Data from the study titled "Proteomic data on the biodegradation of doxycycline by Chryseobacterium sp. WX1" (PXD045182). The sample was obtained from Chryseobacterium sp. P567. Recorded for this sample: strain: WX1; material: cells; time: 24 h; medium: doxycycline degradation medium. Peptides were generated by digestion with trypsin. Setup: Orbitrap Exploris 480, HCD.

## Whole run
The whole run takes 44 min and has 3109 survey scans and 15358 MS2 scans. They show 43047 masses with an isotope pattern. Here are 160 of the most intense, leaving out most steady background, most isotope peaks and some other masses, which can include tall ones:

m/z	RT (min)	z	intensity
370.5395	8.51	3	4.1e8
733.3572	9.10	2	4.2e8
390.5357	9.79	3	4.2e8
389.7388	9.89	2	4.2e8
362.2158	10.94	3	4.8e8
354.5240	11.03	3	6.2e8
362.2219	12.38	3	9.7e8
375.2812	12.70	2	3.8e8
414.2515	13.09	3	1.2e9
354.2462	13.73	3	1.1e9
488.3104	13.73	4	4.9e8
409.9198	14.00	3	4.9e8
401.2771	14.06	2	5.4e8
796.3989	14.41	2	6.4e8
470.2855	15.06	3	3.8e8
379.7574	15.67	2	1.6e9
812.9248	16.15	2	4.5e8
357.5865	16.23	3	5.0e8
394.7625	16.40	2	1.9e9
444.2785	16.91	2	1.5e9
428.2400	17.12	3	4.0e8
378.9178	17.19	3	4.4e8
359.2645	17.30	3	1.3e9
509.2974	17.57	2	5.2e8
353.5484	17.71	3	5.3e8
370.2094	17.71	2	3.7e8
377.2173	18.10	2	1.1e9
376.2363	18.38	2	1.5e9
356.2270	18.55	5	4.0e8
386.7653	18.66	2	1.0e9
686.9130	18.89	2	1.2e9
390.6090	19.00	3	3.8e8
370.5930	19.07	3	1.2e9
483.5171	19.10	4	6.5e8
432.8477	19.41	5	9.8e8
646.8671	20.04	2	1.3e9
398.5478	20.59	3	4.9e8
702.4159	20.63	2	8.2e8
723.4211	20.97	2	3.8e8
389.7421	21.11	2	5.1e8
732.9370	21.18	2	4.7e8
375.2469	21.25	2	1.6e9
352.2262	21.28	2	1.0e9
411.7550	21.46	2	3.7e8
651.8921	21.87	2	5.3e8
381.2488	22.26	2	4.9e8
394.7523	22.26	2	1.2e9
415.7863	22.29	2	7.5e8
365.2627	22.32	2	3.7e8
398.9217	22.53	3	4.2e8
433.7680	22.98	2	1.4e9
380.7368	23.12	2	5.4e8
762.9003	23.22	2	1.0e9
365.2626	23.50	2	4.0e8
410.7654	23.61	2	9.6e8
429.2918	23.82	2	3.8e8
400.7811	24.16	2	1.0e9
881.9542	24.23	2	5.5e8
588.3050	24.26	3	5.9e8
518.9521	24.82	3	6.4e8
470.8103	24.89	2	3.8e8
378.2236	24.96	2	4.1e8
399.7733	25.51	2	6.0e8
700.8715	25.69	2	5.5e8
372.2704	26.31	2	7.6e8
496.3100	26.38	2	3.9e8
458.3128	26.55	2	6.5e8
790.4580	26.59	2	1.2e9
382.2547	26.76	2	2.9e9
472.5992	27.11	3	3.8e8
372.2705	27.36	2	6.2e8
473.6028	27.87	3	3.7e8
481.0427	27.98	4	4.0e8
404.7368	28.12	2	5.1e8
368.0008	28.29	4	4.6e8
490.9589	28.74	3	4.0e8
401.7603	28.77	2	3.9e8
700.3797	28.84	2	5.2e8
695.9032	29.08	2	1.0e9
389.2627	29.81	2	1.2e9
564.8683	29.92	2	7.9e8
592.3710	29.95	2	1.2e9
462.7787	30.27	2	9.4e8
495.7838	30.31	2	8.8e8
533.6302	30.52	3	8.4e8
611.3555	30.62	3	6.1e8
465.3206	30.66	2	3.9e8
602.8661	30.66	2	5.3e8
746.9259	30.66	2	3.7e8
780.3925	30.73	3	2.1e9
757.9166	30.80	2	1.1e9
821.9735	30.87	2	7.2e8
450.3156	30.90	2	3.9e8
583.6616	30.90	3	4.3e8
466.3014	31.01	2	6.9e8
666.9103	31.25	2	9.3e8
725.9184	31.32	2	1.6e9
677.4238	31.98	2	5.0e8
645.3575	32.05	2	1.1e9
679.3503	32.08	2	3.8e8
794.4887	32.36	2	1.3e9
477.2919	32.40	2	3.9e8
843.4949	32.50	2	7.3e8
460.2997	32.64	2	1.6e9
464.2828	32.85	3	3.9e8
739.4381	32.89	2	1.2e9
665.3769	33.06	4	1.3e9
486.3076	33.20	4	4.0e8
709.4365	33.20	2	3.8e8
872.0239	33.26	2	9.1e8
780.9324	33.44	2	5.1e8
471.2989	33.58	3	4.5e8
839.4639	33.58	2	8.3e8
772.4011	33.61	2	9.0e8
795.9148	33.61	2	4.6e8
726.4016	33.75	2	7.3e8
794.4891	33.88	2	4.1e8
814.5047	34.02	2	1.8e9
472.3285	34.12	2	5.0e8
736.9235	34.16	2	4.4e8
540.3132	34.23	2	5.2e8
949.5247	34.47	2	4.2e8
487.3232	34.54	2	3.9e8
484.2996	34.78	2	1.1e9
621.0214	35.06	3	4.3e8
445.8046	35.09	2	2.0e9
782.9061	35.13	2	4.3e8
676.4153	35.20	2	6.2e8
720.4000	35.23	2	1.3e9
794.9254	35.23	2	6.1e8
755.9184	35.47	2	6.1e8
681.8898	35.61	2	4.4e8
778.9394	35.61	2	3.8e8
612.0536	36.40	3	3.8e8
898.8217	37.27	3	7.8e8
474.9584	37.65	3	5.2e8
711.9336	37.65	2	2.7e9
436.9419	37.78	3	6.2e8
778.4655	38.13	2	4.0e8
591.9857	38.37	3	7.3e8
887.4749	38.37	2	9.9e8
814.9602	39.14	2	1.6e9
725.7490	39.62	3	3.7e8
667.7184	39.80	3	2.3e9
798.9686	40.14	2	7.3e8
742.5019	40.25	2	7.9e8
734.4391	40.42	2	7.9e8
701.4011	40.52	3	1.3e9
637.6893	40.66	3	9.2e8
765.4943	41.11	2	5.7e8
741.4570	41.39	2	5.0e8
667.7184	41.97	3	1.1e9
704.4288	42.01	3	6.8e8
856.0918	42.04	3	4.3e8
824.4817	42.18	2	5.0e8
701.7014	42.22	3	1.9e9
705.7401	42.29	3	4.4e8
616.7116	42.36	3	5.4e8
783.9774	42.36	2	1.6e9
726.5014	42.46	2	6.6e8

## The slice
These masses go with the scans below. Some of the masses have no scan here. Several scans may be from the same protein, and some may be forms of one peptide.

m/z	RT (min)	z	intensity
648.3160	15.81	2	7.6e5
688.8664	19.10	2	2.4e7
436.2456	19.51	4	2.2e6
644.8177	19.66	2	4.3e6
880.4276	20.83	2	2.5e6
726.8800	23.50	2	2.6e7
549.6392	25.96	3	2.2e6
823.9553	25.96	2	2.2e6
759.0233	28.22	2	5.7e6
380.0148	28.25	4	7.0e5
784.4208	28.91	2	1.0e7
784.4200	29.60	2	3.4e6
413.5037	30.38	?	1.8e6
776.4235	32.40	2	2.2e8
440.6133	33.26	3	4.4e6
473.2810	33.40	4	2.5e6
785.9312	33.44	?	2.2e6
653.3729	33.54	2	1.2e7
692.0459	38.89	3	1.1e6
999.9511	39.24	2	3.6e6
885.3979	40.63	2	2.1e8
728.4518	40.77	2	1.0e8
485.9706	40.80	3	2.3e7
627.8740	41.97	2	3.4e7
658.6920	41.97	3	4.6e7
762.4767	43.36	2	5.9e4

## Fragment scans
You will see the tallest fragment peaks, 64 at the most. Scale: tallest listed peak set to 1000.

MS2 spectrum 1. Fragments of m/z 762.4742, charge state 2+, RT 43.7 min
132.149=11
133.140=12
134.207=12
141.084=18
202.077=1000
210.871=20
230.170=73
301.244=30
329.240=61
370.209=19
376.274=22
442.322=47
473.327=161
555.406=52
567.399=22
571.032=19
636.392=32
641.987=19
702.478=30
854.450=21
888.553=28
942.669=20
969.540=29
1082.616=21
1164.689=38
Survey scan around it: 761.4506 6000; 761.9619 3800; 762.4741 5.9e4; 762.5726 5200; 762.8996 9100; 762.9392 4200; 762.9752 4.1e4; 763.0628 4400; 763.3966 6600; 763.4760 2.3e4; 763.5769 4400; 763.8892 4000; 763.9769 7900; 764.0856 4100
Assigned peaks:
* 376.27 = y1 +K[+229.1629]
* 473.33 = y2 +P
* 636.39 = y3 +Y
* 969.54 = y5 +FW
* 1082.62 = y6 +L
* 329.24 = b1 +[+229.1629]-V
* 442.32 = b2 +L
* 555.41 = b3 +L
* 702.48 = b4 +F
* 888.55 = b5 +W
* 301.24 = a1
* 230.17 = tag ion
Matches:
* [+229.1629]-VLLFWYPK[+229.1629]: very high, 99%
Source protein: Thioredoxin peroxidase (EG352_01650, A0A1Z3VZB8, Chryseobacterium indologenes)

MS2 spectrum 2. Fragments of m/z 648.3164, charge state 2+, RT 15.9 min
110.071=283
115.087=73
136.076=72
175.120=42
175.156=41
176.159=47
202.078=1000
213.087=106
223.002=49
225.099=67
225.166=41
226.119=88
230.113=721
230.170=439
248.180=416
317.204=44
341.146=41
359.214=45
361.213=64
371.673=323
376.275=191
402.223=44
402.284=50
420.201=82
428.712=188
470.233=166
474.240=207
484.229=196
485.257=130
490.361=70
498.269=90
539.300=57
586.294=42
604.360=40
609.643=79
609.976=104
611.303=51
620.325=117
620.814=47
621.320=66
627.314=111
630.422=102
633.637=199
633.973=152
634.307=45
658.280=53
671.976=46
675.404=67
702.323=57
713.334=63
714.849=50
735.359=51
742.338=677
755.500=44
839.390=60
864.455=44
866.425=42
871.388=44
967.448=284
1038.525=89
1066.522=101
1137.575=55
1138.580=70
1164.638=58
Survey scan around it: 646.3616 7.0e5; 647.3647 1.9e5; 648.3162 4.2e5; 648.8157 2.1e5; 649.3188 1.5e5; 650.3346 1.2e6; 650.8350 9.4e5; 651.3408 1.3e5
Assigned peaks:
* 230.11 = y2 +PN
* 361.21 = b1 +[+229.1629]-M
* 498.27 = b2 +H
* 627.31 = b3 +E
* 742.34 = b4 +D
* 371.67 = b4(2+)
* 839.39 = b5 +P
* 420.20 = b5(2+)
* 967.45 = b6 +Q
* 484.23 = b6(2+)
* 1066.52 = b7 +V
* 213.09 = y2-17
* 1038.53 = a7
* 341.15 = int(DPQ)
* 110.07 = immonium H
* 230.17 = tag ion
Matches:
* [+229.1629]-MHEDPQVPN: very high, 99%
Source protein: Methionine aminopeptidase (map, A0A1Z3VZG4, Chryseobacterium indologenes)

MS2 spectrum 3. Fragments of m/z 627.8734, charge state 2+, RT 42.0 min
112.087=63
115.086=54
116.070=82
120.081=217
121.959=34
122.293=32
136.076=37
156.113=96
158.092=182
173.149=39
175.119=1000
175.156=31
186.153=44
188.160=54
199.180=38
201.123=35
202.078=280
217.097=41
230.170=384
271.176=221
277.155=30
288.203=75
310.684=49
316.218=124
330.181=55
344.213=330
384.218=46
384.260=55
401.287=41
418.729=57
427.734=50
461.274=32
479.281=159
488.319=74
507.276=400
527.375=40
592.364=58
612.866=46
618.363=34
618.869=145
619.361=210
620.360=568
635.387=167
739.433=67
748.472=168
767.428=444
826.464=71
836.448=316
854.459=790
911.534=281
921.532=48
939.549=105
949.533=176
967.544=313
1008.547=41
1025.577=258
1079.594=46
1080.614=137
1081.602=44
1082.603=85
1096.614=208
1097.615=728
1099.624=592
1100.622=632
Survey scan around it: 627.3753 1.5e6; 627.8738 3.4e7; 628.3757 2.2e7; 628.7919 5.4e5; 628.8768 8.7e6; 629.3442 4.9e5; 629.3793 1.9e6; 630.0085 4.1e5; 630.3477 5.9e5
Assigned peaks:
* 175.12 = y1 +R
* 288.20 = y2 +L
* 401.29 = y3 +L
* 488.32 = y4 +S
* 635.39 = y5 +F
* 748.47 = y6 +L
* 911.53 = y7 +Y
* 344.21 = b1 +[+229.1629]-N
* 507.28 = b2 +Y
* 620.36 = b3 +L
* 767.43 = b4 +F
* 854.46 = b5 +S
* 967.54 = b6 +L
* 158.09 = y1-17
* 271.18 = y2-17
* 384.26 = y3-17
* 618.36 = y5-17
* 836.45 = b5-18
* 949.53 = b6-18
* 316.22 = a1
* 479.28 = a2
* 592.36 = a3
* 739.43 = a4
* 826.46 = a5
* 939.55 = a6
* 618.87 = p-18(2+)
* 619.36 = p-17(2+)
* 201.12 = int(SL)
* 277.16 = int(YL)
* 461.27 = int(LFSL)
* 112.09 = immonium R-17
* 120.08 = immonium F
* 136.08 = immonium Y
* 230.17 = tag ion
Matches:
* [+229.1629]-NYLFSLLR: very high, 99%
Source protein: a variant or close relative of MoxR family ATPase (EU348_03875, A0A411DJ11, Chryseobacterium indologenes)

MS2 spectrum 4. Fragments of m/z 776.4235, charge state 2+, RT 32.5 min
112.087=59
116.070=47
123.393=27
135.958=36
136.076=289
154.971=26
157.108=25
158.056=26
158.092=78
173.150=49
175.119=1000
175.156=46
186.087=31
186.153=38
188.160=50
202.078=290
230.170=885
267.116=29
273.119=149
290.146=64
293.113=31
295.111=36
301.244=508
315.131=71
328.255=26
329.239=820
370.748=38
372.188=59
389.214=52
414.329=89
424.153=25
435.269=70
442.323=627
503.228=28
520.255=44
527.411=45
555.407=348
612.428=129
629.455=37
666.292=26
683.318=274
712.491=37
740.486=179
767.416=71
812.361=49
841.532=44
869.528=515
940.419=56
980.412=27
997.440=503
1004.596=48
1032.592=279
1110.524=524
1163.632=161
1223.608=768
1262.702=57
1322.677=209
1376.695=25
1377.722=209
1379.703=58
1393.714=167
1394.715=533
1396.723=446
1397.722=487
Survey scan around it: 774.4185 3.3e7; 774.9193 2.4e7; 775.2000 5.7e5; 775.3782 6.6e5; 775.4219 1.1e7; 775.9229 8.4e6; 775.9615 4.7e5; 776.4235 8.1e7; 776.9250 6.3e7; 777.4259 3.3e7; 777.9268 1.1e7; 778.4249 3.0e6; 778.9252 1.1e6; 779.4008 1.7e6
Assigned peaks:
* 175.12 = y1 +R
* 290.15 = y2 +D
* 389.21 = y3 +V
* 520.26 = y4 +M
* 683.32 = y5 +Y
* 812.36 = y6 +E
* 940.42 = y7 +Q
* 997.44 = y8 +G
* 1110.52 = y9 +I
* 1223.61 = y10 +I
* 329.24 = b1 +[+229.1629]-V
* 442.32 = b2 +I
* 555.41 = b3 +I
* 612.43 = b4 +G
* 740.49 = b5 +Q
* 869.53 = b6 +E
* 1032.59 = b7 +Y
* 1163.63 = b8 +M
* 1262.70 = b9 +V
* 1377.72 = b10 +D
* 157.11 = y1-18
* 158.09 = y1-17
* 273.12 = y2-17
* 372.19 = y3-17
* 503.23 = y4-17
* 666.29 = y5-17
* 980.41 = y8-17
* 301.24 = a1
* 414.33 = a2
* 527.41 = a3
* 712.49 = a5
* 841.53 = a6
* 1004.60 = a7
* 767.42 = p-18(2+)
* 186.09 = int(GQ)
* 267.12 = int(YM-28)
* 293.11 = int(EY)
* 295.11 = int(YM)
* 315.13 = int(GQE)
* 424.15 = int(EYM)
* 112.09 = immonium R-17
* 136.08 = immonium Y
* 230.17 = tag ion
Matches:
* [+229.1629]-VIIGQEYMVDR: very high, 99%
Source protein: MoxR family ATPase (EU348_03875, A0A411DJ11, Chryseobacterium indologenes)

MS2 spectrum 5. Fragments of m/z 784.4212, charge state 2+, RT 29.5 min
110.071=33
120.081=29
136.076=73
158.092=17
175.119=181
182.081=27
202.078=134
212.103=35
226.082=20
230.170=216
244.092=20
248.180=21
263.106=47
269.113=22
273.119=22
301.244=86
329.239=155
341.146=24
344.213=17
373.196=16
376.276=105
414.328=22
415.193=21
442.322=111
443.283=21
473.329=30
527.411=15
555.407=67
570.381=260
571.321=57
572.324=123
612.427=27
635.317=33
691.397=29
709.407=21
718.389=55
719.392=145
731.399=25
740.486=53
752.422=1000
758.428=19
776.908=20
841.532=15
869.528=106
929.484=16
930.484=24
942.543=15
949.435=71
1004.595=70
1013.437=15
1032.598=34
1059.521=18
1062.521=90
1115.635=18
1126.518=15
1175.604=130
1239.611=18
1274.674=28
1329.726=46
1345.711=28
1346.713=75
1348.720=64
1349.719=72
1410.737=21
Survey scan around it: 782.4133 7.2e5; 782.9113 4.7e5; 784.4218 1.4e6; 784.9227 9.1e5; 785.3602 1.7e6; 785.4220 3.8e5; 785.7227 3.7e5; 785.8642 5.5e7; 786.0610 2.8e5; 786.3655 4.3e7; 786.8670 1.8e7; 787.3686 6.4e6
Against scan 4, this peptide measures about 16.00 Da heavier. Shared peaks include that scan's b1, b2, b3, b4, b5, b6, b7 and y1. Moved by the same mass: scan 4's y8 to 1013.44, y9 to 1126.52, y10 to 1239.61.
Assigned peaks:
* 175.12 = y1 +R
* 1013.44 = y8
* 1126.52 = y9 +I
* 1239.61 = y10 +I
* 329.24 = b1 +[+229.1629]-V
* 442.32 = b2 +I
* 555.41 = b3 +I
* 612.43 = b4 +G
* 740.49 = b5 +Q
* 869.53 = b6 +E
* 1032.60 = b7 +Y
* 158.09 = y1-17
* 273.12 = y2-17
* 635.32 = y5-64
* 949.44 = y8-64
* 1062.52 = y9-64
* 1175.60 = y10-64
* 1115.64 = b8-64
* 1329.73 = b10-64
* 301.24 = a1
* 414.33 = a2
* 527.41 = a3
* 841.53 = a6
* 1004.60 = a7
* 752.42 = p-64(2+)
* 136.08 = immonium Y
* 230.17 = tag ion
Matches:
* [+229.1629]-VIIGQEYM[+15.9949]VDR: very high, 99%
Source protein: MoxR family ATPase (EU348_03875, A0A411DJ11, Chryseobacterium indologenes)

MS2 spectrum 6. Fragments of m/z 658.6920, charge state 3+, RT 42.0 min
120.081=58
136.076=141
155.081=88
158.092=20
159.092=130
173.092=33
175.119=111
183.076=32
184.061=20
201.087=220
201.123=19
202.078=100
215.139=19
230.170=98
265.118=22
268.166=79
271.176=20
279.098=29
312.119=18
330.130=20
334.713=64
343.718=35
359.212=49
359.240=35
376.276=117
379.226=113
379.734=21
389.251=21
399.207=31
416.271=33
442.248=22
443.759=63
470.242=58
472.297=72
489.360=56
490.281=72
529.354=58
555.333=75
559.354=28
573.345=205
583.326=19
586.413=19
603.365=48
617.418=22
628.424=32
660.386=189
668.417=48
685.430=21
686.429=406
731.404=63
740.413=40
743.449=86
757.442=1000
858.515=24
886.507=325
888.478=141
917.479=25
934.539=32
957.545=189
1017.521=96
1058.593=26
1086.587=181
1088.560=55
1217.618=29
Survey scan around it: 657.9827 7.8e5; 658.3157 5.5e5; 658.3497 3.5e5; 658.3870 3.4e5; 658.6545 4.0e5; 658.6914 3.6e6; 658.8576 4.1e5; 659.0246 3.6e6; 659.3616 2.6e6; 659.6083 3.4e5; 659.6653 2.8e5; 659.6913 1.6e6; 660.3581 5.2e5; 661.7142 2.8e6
Assigned peaks:
* 175.12 = y1 +R
* 359.24 = y3 +AI
* 490.28 = y4 +M
* 603.37 = y5 +L
* 660.39 = y6 +G
* 757.44 = y7 +P
* 379.23 = y7(2+)
* 888.48 = y8 +M
* 1017.52 = y9 +E
* 1088.56 = y10 +A
* 359.21 = b1 +[+229.1629]-E
* 472.30 = b2 +I
* 573.35 = b3 +T
* 686.43 = b4 +L
* 886.51 = b6 +AE
* 957.55 = b7 +A
* 1086.59 = b8 +E
* 1217.62 = b9 +M
* 158.09 = y1-17
* 271.18 = y2-17
* 740.41 = y7-17
* 555.33 = b3-18
* 668.42 = b4-18
* 858.52 = a6
* 1058.59 = a8
* 155.08 = int(PG)
* 173.09 = int(AE-28)
* 183.08 = int(AE-18)
* 201.09 = int(AE)
* 215.14 = int(IT)
* 268.17 = int(PGL)
* 312.12 = int(EAE-18)
* 330.13 = int(EAE)
* 399.21 = int(MPGL)
* 470.24 = int(PGLMA)
* 583.33 = int(PGLMAI)
* 230.17 = tag ion
Matches:
* [+229.1629]-EITLAEAEMPGLMAIR: very high, 99%
Source protein: Adenosylhomocysteinase (ahcY, A0A411DIU6, Chryseobacterium indologenes)

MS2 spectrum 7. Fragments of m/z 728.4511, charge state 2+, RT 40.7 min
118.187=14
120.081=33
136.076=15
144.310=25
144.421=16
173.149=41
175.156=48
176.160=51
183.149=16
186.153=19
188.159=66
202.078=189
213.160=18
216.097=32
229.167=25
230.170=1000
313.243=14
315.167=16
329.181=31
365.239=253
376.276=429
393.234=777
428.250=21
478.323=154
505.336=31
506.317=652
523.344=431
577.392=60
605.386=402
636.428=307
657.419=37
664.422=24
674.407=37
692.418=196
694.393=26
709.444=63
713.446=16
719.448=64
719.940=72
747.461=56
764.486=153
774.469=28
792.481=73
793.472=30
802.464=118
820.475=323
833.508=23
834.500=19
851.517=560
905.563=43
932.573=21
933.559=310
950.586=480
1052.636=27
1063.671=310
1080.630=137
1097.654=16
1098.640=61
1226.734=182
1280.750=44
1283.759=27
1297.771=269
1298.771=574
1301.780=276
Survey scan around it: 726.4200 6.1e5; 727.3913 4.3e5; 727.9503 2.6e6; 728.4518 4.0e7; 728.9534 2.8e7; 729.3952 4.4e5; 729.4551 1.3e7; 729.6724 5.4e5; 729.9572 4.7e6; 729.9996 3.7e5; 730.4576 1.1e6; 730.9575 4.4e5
Assigned peaks:
* 376.28 = y1 +K[+229.1629]
* 523.34 = y2 +F
* 636.43 = y3 +L
* 764.49 = y4 +Q
* 851.52 = y5 +S
* 950.59 = y6 +V
* 1063.67 = y7 +I
* 393.23 = b1 +[+229.1629]-Y
* 506.32 = b2 +I
* 605.39 = b3 +V
* 692.42 = b4 +S
* 820.48 = b5 +Q
* 933.56 = b6 +L
* 1080.63 = b7 +F
* 505.34 = y2-18
* 747.46 = y4-17
* 833.51 = y5-18
* 932.57 = y6-18
* 674.41 = b4-18
* 802.46 = b5-18
* 365.24 = a1
* 478.32 = a2
* 577.39 = a3
* 664.42 = a4
* 792.48 = a5
* 905.56 = a6
* 1052.64 = a7
* 719.45 = p-18(2+)
* 719.94 = p-17(2+)
* 213.16 = int(IV)
* 216.10 = int(SQ)
* 315.17 = int(VSQ)
* 329.18 = int(SQL)
* 428.25 = int(IVSQ)
* 120.08 = immonium F
* 136.08 = immonium Y
* 230.17 = tag ion
Matches:
* [+229.1629]-YIVSQLFK[+229.1629]: very high, 99%
Source protein: TetR/AcrR family transcriptional regulator (EG352_14060, A0A1Z3W6F7, Chryseobacterium indologenes)

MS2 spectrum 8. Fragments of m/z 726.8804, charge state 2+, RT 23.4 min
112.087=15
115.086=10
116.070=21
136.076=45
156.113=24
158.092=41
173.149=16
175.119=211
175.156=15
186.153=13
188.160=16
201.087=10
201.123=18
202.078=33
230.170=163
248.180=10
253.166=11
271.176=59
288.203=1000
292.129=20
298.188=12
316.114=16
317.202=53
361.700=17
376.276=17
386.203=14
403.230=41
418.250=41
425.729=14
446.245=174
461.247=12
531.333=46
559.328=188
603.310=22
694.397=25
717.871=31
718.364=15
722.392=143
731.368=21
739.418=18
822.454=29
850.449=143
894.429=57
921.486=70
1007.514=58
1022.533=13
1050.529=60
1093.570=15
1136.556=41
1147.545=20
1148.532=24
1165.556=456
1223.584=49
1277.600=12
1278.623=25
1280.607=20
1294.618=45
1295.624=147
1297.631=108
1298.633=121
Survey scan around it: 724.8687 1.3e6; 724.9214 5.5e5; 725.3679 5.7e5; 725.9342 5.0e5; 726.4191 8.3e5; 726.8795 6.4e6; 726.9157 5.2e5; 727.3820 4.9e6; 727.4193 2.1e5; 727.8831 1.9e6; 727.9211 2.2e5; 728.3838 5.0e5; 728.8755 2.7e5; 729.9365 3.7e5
Assigned peaks:
* 175.12 = y1 +R
* 288.20 = y2 +I
* 403.23 = y3 +D
* 603.31 = y5 +AE
* 731.37 = y6 +Q
* 894.43 = y7 +Y
* 1007.51 = y8 +I
* 1136.56 = y9 +E
* 317.20 = b1 +[+229.1629]-S
* 446.25 = b2 +E
* 559.33 = b3 +I
* 722.39 = b4 +Y
* 850.45 = b5 +Q
* 921.49 = b6 +A
* 1050.53 = b7 +E
* 1165.56 = b8 +D
* 158.09 = y1-17
* 271.18 = y2-17
* 386.20 = y3-17
* 1147.55 = b8-18
* 1148.53 = b8-17
* 418.25 = a2
* 531.33 = a3
* 694.40 = a4
* 822.45 = a5
* 1022.53 = a7
* 717.87 = p-18(2+)
* 718.36 = p-17(2+)
* 201.09 = int(AE)
* 292.13 = int(YQ)
* 316.11 = int(AED)
* 112.09 = immonium R-17
* 136.08 = immonium Y
* 230.17 = tag ion
Matches:
* [+229.1629]-SEIYQAEDIR: very high, 99%
Source protein: MoxR family ATPase (EU348_03875, A0A411DJ11, Chryseobacterium indologenes)

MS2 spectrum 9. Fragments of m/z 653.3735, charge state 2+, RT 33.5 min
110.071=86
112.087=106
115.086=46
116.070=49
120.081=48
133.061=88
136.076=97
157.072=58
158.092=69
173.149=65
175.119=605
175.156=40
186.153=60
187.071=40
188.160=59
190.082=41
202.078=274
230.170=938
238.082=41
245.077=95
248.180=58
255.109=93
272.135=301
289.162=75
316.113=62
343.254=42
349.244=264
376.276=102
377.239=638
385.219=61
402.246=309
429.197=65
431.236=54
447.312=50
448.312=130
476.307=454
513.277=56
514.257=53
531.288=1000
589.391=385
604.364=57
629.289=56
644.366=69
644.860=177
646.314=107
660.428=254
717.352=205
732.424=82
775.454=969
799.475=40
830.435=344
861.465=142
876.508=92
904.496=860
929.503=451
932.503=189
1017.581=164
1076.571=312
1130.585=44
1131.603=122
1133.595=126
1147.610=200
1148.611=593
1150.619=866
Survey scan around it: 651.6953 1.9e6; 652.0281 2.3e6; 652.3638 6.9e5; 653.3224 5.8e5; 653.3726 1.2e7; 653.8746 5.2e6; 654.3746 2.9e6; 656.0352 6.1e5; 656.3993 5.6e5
Assigned peaks:
* 175.12 = y1 +R
* 289.16 = y2 +N
* 402.25 = y3 +I
* 531.29 = y4 +E
* 646.31 = y5 +D
* 717.35 = y6 +A
* 830.44 = y7 +L
* 929.50 = y8 +V
* 377.24 = b1 +[+229.1629]-F
* 476.31 = b2 +V
* 589.39 = b3 +L
* 660.43 = b4 +A
* 775.45 = b5 +D
* 904.50 = b6 +E
* 1017.58 = b7 +I
* 158.09 = y1-17
* 272.14 = y2-17
* 385.22 = y3-17
* 513.28 = y4-18
* 514.26 = y4-17
* 629.29 = y5-17
* 349.24 = a1
* 448.31 = a2
* 876.51 = a6
* 644.37 = p-18(2+)
* 644.86 = p-17(2+)
* 187.07 = int(AD)
* 245.08 = int(DE)
* 316.11 = int(ADE)
* 429.20 = int(LADE)
* 112.09 = immonium R-17
* 120.08 = immonium F
* 230.17 = tag ion
Matches:
* [+229.1629]-FVLADEINR: very high, 99%
Source protein: MoxR family ATPase (EU348_03875, A0A411DJ11, Chryseobacterium indologenes)

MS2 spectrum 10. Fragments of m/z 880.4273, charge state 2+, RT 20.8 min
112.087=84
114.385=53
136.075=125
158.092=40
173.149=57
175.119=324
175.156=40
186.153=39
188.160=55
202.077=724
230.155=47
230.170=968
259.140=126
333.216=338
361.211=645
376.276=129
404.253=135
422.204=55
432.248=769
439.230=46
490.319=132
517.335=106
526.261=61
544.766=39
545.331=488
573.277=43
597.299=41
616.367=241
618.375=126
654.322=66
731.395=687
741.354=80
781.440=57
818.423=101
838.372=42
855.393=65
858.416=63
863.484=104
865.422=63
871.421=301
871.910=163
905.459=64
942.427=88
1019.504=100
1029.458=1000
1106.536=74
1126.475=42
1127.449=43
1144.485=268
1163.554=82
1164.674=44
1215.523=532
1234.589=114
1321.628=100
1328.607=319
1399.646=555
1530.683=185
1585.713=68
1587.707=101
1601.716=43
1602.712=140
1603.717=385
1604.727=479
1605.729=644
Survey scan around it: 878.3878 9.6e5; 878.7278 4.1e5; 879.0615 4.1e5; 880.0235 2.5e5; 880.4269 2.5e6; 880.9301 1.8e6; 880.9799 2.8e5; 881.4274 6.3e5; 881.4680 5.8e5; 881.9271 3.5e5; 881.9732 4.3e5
Assigned peaks:
* 175.12 = y1 +R
* 439.23 = y3 +YT
* 526.26 = y4 +S
* 597.30 = y5 +A
* 654.32 = y6 +G
* 741.35 = y7 +S
* 855.39 = y8 +N
* 942.43 = y9 +S
* 1029.46 = y10 +S
* 1144.49 = y11 +D
* 1215.52 = y12 +A
* 1328.61 = y13 +I
* 1399.65 = y14 +A
* 361.21 = b1 +[+229.1629]-M
* 432.25 = b2 +A
* 545.33 = b3 +I
* 616.37 = b4 +A
* 731.40 = b5 +D
* 818.42 = b6 +S
* 905.46 = b7 +S
* 1019.50 = b8 +N
* 1106.54 = b9 +S
* 1163.55 = b10 +G
* 1234.59 = b11 +A
* 1321.63 = b12 +S
* 158.09 = y1-17
* 259.14 = y2-17
* 422.20 = y3-17
* 838.37 = y8-17
* 1126.48 = y11-18
* 1127.45 = y11-17
* 333.22 = a1
* 404.25 = a2
* 517.34 = a3
* 871.42 = p-18(2+)
* 871.91 = p-17(2+)
* 112.09 = immonium R-17
* 136.08 = immonium Y
* 230.17 = tag ion
Matches:
* [+229.1629]-MAIADSSNSGASYTR: very high, 99%
Source protein: Fungal lipase-type domain-containing protein (EU348_22045, A0A411DTP2, Chryseobacterium indologenes)

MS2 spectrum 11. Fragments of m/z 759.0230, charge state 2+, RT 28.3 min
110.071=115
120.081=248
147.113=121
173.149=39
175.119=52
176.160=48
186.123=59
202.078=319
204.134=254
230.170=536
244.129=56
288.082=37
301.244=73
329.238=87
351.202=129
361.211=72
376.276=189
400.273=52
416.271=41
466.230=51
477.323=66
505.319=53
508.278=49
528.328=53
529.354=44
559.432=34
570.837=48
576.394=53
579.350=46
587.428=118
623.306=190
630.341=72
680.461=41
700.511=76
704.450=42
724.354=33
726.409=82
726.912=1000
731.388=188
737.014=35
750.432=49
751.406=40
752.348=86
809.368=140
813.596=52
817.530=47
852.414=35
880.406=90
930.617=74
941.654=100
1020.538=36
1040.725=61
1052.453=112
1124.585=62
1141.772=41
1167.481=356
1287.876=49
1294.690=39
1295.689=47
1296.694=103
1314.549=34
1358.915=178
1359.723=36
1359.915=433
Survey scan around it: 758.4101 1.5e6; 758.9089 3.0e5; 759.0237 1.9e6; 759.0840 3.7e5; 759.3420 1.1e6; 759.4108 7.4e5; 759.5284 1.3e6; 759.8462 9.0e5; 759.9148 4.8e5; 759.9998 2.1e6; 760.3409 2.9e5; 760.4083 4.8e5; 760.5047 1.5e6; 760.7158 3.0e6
Assigned peaks:
* 376.28 = y1 +K[+229.1629]
* 477.32 = y2 +T
* 576.39 = y3 +V
* 704.45 = y4 +Q
* 817.53 = y5 +L
* 930.62 = y6 +L
* 587.43 = b1 +[+229.1629]-K[+229.1629]
* 700.51 = b2 +L
* 813.60 = b3 +L
* 941.65 = b4 +Q
* 1040.73 = b5 +V
* 1141.77 = b6 +T
* 559.43 = a1
* 230.17 = tag ion
Matches:
* [+229.1629]-K[+229.1629]LLQVTK[+229.1629]: high, 85%
* none of these: very low, 15%
Source protein: Methionine aminopeptidase (map, A0A1Z3VZG4, Chryseobacterium indologenes)

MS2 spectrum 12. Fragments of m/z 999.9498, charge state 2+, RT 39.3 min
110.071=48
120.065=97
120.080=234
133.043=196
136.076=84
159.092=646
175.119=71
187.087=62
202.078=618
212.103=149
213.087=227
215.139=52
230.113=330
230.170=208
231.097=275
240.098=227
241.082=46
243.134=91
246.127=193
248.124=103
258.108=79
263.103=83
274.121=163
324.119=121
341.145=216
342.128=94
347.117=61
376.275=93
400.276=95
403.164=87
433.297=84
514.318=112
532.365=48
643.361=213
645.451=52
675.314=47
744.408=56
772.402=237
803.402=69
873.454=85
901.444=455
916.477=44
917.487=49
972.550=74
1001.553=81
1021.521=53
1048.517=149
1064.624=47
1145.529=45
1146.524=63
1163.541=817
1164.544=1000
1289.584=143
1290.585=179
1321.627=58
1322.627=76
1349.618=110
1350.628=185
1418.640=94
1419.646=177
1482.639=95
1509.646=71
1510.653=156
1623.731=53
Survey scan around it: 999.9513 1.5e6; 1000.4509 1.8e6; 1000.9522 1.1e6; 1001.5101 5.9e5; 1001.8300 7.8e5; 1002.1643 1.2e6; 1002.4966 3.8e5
Assigned peaks:
* 120.07 = y1 +T
* 248.12 = y2 +Q
* 400.28 = b2 +[+229.1629]-GL
* 514.32 = b3 +N
* 643.36 = b4 +E
* 772.40 = b5 +E
* 901.44 = b6 +E
* 1048.52 = b7 +F
* 1163.54 = b8 +D
* 1349.62 = b9 +W
* 1509.65 = b10 +C[+57.0215]
* 230.11 = y2-18
* 231.10 = y2-17
* 1145.53 = b8-18
* 1146.52 = b8-17
* 744.41 = a5
* 873.45 = a6
* 1321.63 = a9
* 403.16 = int(C[+57.0215]IE)
* 120.08 = immonium F
* 133.04 = immonium C(cam)
* 159.09 = immonium W
* 230.17 = tag ion
* 1164.54 = b8 isotope
* 1322.63 = a9 isotope
Matches:
* [+229.1629]-GLNEEEFDWC[+57.0215]IEQT: very high, 99%
Source protein: Adenosylhomocysteinase (ahcY, A0A411DIU6, Chryseobacterium indologenes)

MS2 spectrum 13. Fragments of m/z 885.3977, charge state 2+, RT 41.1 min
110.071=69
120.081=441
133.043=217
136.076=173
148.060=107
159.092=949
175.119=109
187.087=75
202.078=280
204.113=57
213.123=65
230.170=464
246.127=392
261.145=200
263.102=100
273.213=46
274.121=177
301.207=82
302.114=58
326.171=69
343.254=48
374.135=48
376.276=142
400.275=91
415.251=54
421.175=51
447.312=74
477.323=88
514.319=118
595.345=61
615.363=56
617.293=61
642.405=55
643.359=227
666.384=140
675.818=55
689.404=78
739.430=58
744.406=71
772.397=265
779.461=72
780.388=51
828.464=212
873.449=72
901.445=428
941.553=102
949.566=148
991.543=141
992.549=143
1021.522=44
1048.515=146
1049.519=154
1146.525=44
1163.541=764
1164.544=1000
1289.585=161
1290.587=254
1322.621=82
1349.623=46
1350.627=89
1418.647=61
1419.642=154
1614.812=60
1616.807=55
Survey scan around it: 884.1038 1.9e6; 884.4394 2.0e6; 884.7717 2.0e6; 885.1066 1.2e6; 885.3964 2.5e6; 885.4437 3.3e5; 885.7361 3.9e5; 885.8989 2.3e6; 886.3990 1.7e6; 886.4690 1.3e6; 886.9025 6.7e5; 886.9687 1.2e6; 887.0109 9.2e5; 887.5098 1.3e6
Relative to scan 12, the neutral mass is about 229.10 Da lighter. Shared peaks include that scan's b2, b3, b4, b5, b6, b7, b8 and b9.
Assigned peaks:
* 148.06 = y1 +E
* 261.15 = y2 +I
* 421.18 = y3 +C[+57.0215]
* 400.28 = b2 +[+229.1629]-GL
* 514.32 = b3 +N
* 643.36 = b4 +E
* 772.40 = b5 +E
* 901.45 = b6 +E
* 1048.52 = b7 +F
* 1163.54 = b8 +D
* 1349.62 = b9 +W
* 1146.53 = b8-17
* 615.36 = a4
* 744.41 = a5
* 873.45 = a6
* 120.08 = immonium F
* 133.04 = immonium C(cam)
* 159.09 = immonium W
* 230.17 = tag ion
* 1049.52 = b7 isotope
* 1164.54 = b8 isotope
Matches:
* [+229.1629]-GLNEEEFDWC[+57.0215]IE: very high, 99%
Source protein: Adenosylhomocysteinase (ahcY, A0A411DIU6, Chryseobacterium indologenes)

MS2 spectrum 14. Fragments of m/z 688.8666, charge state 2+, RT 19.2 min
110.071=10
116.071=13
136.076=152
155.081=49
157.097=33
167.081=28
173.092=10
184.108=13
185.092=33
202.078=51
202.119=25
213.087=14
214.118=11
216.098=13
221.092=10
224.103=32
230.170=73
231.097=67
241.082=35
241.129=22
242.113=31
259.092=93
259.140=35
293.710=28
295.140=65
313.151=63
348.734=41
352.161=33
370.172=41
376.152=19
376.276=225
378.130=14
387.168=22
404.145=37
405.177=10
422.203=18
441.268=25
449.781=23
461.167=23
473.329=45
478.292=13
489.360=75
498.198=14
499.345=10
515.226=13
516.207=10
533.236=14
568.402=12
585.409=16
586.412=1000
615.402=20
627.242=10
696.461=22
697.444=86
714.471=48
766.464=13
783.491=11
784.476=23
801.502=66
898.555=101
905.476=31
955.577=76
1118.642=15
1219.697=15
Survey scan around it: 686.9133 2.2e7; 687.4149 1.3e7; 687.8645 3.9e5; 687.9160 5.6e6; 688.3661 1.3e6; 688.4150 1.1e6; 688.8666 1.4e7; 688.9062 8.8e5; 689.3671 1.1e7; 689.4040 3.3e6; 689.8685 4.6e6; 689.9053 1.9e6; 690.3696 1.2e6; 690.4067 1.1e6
Assigned peaks:
* 376.28 = y1 +K[+229.1629]
* 489.36 = y2 +L
* 586.41 = y3 +P
* 714.47 = y4 +Q
* 801.50 = y5 +S
* 898.56 = y6 +P
* 449.78 = y6(2+)
* 955.58 = y7 +G
* 478.29 = y7(2+)
* 1118.64 = y8 +Y
* 259.09 = b2 +EE
* 568.40 = y3-18
* 696.46 = y4-18
* 697.44 = y4-17
* 783.49 = y5-18
* 784.48 = y5-17
* 441.27 = y6-17(2+)
* 241.08 = b2-18
* 404.15 = b3-18
* 461.17 = b4-18
* 231.10 = a2
* 155.08 = int(GP)
* 157.10 = int(PS-28)
* 167.08 = int(PS-18)
* 185.09 = int(PS)
* 216.10 = int(SQ)
* 221.09 = int(YG)
* 224.10 = int(GPS-18)
* 242.11 = int(GPS)
* 295.14 = int(PSQ-18)
* 313.15 = int(PSQ)
* 370.17 = int(GPSQ)
* 405.18 = int(YGPS)
* 136.08 = immonium Y
* 230.17 = tag ion
Matches:
* EEYGPSQPLK[+229.1629]: very high, 99%
Source protein: Adenosylhomocysteinase (ahcY, A0A411DIU6, Chryseobacterium indologenes)

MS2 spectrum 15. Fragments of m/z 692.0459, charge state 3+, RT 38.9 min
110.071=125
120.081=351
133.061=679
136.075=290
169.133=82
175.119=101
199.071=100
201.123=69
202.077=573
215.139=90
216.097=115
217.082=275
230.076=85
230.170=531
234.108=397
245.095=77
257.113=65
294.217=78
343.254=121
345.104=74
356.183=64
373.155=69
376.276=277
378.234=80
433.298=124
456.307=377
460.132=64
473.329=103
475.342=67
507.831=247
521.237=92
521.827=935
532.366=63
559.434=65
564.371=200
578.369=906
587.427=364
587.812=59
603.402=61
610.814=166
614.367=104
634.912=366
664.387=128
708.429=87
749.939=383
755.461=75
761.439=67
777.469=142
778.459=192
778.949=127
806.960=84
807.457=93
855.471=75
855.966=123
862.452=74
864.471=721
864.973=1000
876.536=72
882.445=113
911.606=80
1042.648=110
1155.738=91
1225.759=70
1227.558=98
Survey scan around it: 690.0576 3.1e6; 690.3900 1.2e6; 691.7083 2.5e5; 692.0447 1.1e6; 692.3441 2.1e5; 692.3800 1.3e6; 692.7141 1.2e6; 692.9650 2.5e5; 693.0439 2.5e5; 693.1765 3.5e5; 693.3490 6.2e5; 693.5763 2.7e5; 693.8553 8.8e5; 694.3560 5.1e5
Assigned peaks:
* 133.06 = y1 +N
* 234.11 = y2 +T
* 587.43 = b1 +[+229.1629]-K[+229.1629]
* 294.22 = b1(2+)
* 911.61 = b4 +PLN
* 456.31 = b4(2+)
* 1042.65 = b5 +M
* 521.83 = b5(2+)
* 1155.74 = b6 +I
* 578.37 = b6(2+)
* 634.91 = b7(2+) +L
* 749.94 = b9(2+) +DD
* 806.96 = b11(2+) +GG
* 864.47 = b12(2+) +D
* 216.10 = y2-18
* 217.08 = y2-17
* 855.47 = b12-18(2+)
* 855.97 = b12-17(2+)
* 559.43 = a1
* 215.14 = int(LT)
* 230.08 = int(DGG)
* 345.10 = int(DDGG)
* 230.17 = tag ion
* 807.46 = b11(2+) isotope
* 864.97 = b12(2+) isotope
Matches:
* [+229.1629]-K[+229.1629]PLNMILDDGGDLTN: very high, 99%
Source protein: Adenosylhomocysteinase (ahcY, A0A411DIU6, Chryseobacterium indologenes)

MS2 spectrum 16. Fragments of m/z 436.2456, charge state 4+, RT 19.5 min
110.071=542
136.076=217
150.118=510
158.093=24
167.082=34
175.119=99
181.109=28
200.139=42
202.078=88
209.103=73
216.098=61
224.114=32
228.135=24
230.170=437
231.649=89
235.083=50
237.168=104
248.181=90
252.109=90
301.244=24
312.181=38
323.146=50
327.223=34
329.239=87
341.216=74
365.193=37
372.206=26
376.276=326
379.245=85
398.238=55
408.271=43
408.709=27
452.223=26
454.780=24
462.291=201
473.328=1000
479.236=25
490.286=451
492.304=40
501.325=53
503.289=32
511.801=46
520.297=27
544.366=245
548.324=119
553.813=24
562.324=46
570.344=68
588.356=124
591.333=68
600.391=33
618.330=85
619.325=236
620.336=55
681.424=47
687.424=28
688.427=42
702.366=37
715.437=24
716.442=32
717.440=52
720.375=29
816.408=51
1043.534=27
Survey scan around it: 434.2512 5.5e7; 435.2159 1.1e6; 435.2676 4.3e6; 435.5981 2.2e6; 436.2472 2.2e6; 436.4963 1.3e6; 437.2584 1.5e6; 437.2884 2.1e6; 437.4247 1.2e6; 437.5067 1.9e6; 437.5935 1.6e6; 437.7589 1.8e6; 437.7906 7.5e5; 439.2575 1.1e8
Assigned peaks:
* 376.28 = y1 +K[+229.1629]
* 473.33 = y2 +P
* 237.17 = y2(2+)
* 544.37 = y3 +A
* 681.42 = y4 +H
* 341.22 = y4(2+)
* 398.24 = y5(2+) +N
* 454.78 = y6(2+) +I
* 511.80 = y7(2+) +N
* 562.32 = y8(2+) +T
* 327.22 = b1 +[+229.1629]-P
* 490.29 = b2 +Y
* 619.33 = b3 +E
* 720.38 = b4 +T
* 503.29 = y7-17(2+)
* 553.81 = y8-17(2+)
* 618.33 = y9-17(2+)
* 702.37 = b4-18
* 816.41 = b5-18
* 1043.53 = b7-18
* 462.29 = a2
* 591.33 = a3
* 181.11 = int(HA-28)
* 200.14 = int(NI-28)
* 209.10 = int(HA)
* 216.10 = int(TN)
* 224.11 = int(NH-28)
* 228.14 = int(NI)
* 252.11 = int(NH)
* 323.15 = int(NHA)
* 365.19 = int(INH)
* 479.24 = int(NINH)
* 110.07 = immonium H
* 136.08 = immonium Y
* 230.17 = tag ion
Matches:
* [+229.1629]-PYETNINHAPK[+229.1629]: very high, 99%
Source protein: Urocanate hydratase (hutU, A0A411DMG6, Chryseobacterium indologenes)

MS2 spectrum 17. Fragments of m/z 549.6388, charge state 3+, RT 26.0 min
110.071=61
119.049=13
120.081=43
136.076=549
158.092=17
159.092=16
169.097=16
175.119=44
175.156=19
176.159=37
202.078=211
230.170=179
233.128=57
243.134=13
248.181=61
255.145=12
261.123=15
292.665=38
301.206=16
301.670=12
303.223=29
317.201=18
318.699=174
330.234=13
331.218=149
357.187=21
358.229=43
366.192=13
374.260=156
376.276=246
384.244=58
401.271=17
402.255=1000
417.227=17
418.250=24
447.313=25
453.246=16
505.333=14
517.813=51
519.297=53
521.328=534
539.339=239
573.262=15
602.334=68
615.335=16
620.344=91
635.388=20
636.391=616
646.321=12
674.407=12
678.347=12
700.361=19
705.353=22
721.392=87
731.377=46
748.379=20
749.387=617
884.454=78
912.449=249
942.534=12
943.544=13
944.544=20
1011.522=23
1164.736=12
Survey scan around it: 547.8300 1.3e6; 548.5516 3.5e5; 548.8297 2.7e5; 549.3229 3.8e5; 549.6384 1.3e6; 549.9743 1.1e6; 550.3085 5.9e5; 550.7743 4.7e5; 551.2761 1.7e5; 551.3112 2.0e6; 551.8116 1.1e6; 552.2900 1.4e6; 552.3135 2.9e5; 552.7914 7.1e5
Assigned peaks:
* 376.28 = y1 +K[+229.1629]
* 539.34 = y2 +Y
* 636.39 = y3 +P
* 318.70 = y3(2+)
* 615.34 = y8(2+)
* 317.20 = b1 +[+229.1629]-S
* 418.25 = b2 +T
* 519.30 = b3 +T
* 620.34 = b4 +T
* 749.39 = b5 +Q[+0.9840]
* 912.45 = b6 +Y
* 1011.52 = b7 +V
* 521.33 = y2-18
* 602.33 = b4-18
* 731.38 = b5-18
* 721.39 = a5
* 884.45 = a6
* 233.13 = int(PY-28)
* 261.12 = int(PY)
* 136.08 = immonium Y
* 230.17 = tag ion
Matches:
* [+229.1629]-STTTQ[+0.9840]YVPYK[+229.1629]: very high, 99%
Source protein: Adenosylhomocysteinase (ahcY, A0A411DIU6, Chryseobacterium indologenes)

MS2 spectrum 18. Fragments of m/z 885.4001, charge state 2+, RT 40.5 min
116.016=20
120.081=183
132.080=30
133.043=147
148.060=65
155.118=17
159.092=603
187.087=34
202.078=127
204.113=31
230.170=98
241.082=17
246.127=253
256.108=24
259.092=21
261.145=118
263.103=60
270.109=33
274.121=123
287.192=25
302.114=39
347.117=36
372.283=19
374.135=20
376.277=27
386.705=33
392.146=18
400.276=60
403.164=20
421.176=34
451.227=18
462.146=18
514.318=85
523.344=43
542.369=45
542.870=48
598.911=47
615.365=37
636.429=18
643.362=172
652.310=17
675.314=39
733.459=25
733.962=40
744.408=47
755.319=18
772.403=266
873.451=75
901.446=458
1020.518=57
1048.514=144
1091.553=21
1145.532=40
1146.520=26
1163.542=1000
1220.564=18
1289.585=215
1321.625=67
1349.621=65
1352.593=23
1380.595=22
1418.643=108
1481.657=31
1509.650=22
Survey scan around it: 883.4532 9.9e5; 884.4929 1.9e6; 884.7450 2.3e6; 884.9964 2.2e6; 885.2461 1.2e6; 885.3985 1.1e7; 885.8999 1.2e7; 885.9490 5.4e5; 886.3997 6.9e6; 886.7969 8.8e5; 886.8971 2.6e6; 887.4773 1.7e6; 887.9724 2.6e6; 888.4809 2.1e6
Same precursor as scan 13. Recurring here: that scan's b5, b6, b7, b8, b9, y1, y2 and y3.
Assigned peaks:
* 148.06 = y1 +E
* 261.15 = y2 +I
* 421.18 = y3 +C[+57.0215]
* 287.19 = b1 +[+229.1629]-G
* 400.28 = b2 +L
* 514.32 = b3 +N
* 643.36 = b4 +E
* 772.40 = b5 +E
* 901.45 = b6 +E
* 1048.51 = b7 +F
* 1163.54 = b8 +D
* 1349.62 = b9 +W
* 1509.65 = b10 +C[+57.0215]
* 403.16 = y3-18
* 1145.53 = b8-18
* 1146.52 = b8-17
* 372.28 = a2
* 615.37 = a4
* 744.41 = a5
* 873.45 = a6
* 1020.52 = a7
* 1321.63 = a9
* 1481.66 = a10
* 241.08 = int(EE-18)
* 246.13 = int(C[+57.0215]I-28)
* 259.09 = int(EE)
* 263.10 = int(FD)
* 274.12 = int(C[+57.0215]I)
* 302.11 = int(DW)
* 347.12 = int(WC[+57.0215])
* 374.14 = int(EFD-18)
* 392.15 = int(EFD)
* 462.15 = int(DWC[+57.0215])
* 120.08 = immonium F
* 133.04 = immonium C(cam)
* 159.09 = immonium W
* 230.17 = tag ion
Matches:
* [+229.1629]-GLNEEEFDWC[+57.0215]IE: very high, 99%
Source protein: Adenosylhomocysteinase (ahcY, A0A411DIU6, Chryseobacterium indologenes)

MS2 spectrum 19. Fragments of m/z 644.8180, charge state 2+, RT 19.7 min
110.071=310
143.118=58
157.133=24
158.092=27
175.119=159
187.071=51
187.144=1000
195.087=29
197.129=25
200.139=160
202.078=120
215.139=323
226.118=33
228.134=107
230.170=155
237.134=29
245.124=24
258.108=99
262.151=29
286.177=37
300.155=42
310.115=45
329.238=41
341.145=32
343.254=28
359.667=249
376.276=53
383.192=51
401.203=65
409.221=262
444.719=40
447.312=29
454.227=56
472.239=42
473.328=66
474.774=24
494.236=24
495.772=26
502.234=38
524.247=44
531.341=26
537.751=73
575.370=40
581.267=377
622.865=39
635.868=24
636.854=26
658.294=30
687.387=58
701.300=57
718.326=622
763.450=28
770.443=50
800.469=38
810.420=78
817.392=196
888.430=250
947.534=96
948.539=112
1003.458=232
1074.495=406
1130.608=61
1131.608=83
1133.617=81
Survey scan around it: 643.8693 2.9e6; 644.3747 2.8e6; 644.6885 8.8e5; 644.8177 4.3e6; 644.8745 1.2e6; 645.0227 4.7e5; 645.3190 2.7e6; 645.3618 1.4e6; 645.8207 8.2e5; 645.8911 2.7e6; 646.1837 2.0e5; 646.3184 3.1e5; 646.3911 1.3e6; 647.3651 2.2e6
Assigned peaks:
* 175.12 = y1 +R
* 262.15 = y2 +S
* 409.22 = y3 +F
* 524.25 = y4 +D
* 581.27 = y5 +G
* 718.33 = y6 +H
* 359.67 = y6(2+)
* 817.39 = y7 +V
* 888.43 = y8 +A
* 444.72 = y8(2+)
* 1003.46 = y9 +D
* 502.23 = y9(2+)
* 1074.50 = y10 +A
* 537.75 = y10(2+)
* 215.14 = b2 +TL
* 286.18 = b3 +A
* 401.20 = b4 +D
* 472.24 = b5 +A
* 158.09 = y1-17
* 245.12 = y2-17
* 701.30 = y6-17
* 197.13 = b2-18
* 454.23 = b5-18
* 187.14 = a2
* 187.07 = int(AD)
* 195.09 = int(HG)
* 237.13 = int(VH)
* 258.11 = int(ADA)
* 300.16 = int(LAD)
* 310.12 = int(HGD)
* 110.07 = immonium H
Matches:
* TLADAVHGDFSR: very high, 99%
Source protein: MoxR family ATPase (EU348_03875, A0A411DJ11, Chryseobacterium indologenes)

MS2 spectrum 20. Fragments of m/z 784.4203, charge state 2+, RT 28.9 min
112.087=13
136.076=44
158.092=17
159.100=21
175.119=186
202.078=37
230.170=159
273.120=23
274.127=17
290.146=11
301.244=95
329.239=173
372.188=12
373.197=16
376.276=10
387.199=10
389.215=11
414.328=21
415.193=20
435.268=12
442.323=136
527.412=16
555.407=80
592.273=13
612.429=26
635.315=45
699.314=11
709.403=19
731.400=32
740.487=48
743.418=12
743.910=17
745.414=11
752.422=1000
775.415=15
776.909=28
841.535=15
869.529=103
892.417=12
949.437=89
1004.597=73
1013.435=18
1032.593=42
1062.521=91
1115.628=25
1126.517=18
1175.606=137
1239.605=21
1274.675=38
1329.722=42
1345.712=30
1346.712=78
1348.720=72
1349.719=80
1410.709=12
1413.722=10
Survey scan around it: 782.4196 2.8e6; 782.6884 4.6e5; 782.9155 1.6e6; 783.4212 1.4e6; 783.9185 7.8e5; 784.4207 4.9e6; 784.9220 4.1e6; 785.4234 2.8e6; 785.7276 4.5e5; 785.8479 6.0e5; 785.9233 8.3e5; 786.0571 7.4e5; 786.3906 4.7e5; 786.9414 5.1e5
Same precursor as scan 5. The peaks in common include scan 5's b4, b5, b6, b7, y1, y8, y9 and y10.
Assigned peaks:
* 175.12 = y1 +R
* 290.15 = y2 +D
* 389.22 = y3 +V
* 699.31 = y5 +YM[+15.9949]
* 1013.44 = y8 +GQE
* 1126.52 = y9 +I
* 1239.61 = y10 +I
* 329.24 = b1 +[+229.1629]-V
* 442.32 = b2 +I
* 555.41 = b3 +I
* 612.43 = b4 +G
* 740.49 = b5 +Q
* 869.53 = b6 +E
* 1032.59 = b7 +Y
* 158.09 = y1-17
* 273.12 = y2-17
* 372.19 = y3-17
* 635.32 = y5-64
* 892.42 = y7-64
* 949.44 = y8-64
* 1062.52 = y9-64
* 1175.61 = y10-64
* 1115.63 = b8-64
* 1329.72 = b10-64
* 301.24 = a1
* 414.33 = a2
* 527.41 = a3
* 841.54 = a6
* 1004.60 = a7
* 752.42 = p-64(2+)
* 775.42 = p-18(2+)
* 112.09 = immonium R-17
* 136.08 = immonium Y
* 230.17 = tag ion
Matches:
* [+229.1629]-VIIGQEYM[+15.9949]VDR: very high, 99%
Source protein: MoxR family ATPase (EU348_03875, A0A411DJ11, Chryseobacterium indologenes)

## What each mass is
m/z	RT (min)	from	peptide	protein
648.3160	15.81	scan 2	[+229.1629]-MHEDPQVPN	map
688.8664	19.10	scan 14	EEYGPSQPLK[+229.1629]	ahcY
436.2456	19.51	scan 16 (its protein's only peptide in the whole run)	[+229.1629]-PYETNINHAPK[+229.1629]	hutU (rests on one peptide)
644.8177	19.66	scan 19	TLADAVHGDFSR	MoxR family ATPase (A0A411DJ11)
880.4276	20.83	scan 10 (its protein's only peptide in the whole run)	[+229.1629]-MAIADSSNSGASYTR	Fungal lipase-type domain-containing protein (A0A411DTP2) (rests on one peptide)
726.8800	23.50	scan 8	[+229.1629]-SEIYQAEDIR	MoxR family ATPase (A0A411DJ11)
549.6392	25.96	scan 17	[+229.1629]-STTTQ[+0.9840]YVPYK[+229.1629]	ahcY
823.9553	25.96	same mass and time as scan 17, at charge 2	[+229.1629]-STTTQ[+0.9840]YVPYK[+229.1629]	ahcY
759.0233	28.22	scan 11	[+229.1629]-K[+229.1629]LLQVTK[+229.1629]	map
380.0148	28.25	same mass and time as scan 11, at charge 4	[+229.1629]-K[+229.1629]LLQVTK[+229.1629]	map
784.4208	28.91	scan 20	[+229.1629]-VIIGQEYM[+15.9949]VDR	MoxR family ATPase (A0A411DJ11)
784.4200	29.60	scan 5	[+229.1629]-VIIGQEYM[+15.9949]VDR	MoxR family ATPase (A0A411DJ11)
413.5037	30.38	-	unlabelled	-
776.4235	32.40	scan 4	[+229.1629]-VIIGQEYMVDR	MoxR family ATPase (A0A411DJ11)
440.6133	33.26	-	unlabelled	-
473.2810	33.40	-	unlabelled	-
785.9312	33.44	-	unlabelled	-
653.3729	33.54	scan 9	[+229.1629]-FVLADEINR	MoxR family ATPase (A0A411DJ11)
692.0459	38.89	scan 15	[+229.1629]-K[+229.1629]PLNMILDDGGDLTN	ahcY
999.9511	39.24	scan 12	[+229.1629]-GLNEEEFDWC[+57.0215]IEQT	ahcY
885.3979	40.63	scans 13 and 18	[+229.1629]-GLNEEEFDWC[+57.0215]IE	ahcY
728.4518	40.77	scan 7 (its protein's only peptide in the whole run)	[+229.1629]-YIVSQLFK[+229.1629]	TetR/AcrR family transcriptional regulator (A0A1Z3W6F7) (rests on one peptide)
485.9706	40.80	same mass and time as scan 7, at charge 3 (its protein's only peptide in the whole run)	[+229.1629]-YIVSQLFK[+229.1629]	TetR/AcrR family transcriptional regulator (A0A1Z3W6F7) (rests on one peptide)
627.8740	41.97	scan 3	[+229.1629]-NYLFSLLR	a variant or close relative of MoxR family ATPase (A0A411DJ11)
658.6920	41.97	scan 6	[+229.1629]-EITLAEAEMPGLMAIR	ahcY
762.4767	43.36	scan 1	[+229.1629]-VLLFWYPK[+229.1629]	Thioredoxin peroxidase (A0A1Z3VZB8)

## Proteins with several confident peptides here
- Scans 2 and 11: 2 peptides of Methionine aminopeptidase (map, A0A1Z3VZG4, Chryseobacterium indologenes). These scans cover residues 121-127 and 174-182 of its 269 residues.
- Scans 3, 4, 5, 8, 9, 19 and 20: 5 peptides of MoxR family ATPase (EU348_03875, A0A411DJ11, Chryseobacterium indologenes) or of its close relatives.
- Scans 6, 12, 13, 14, 15, 17 and 18: 6 peptides of Adenosylhomocysteinase (ahcY, A0A411DIU6, Chryseobacterium indologenes). These scans cover residues 2-11, 24-49, 107-120 and 128-142 of its 437 residues.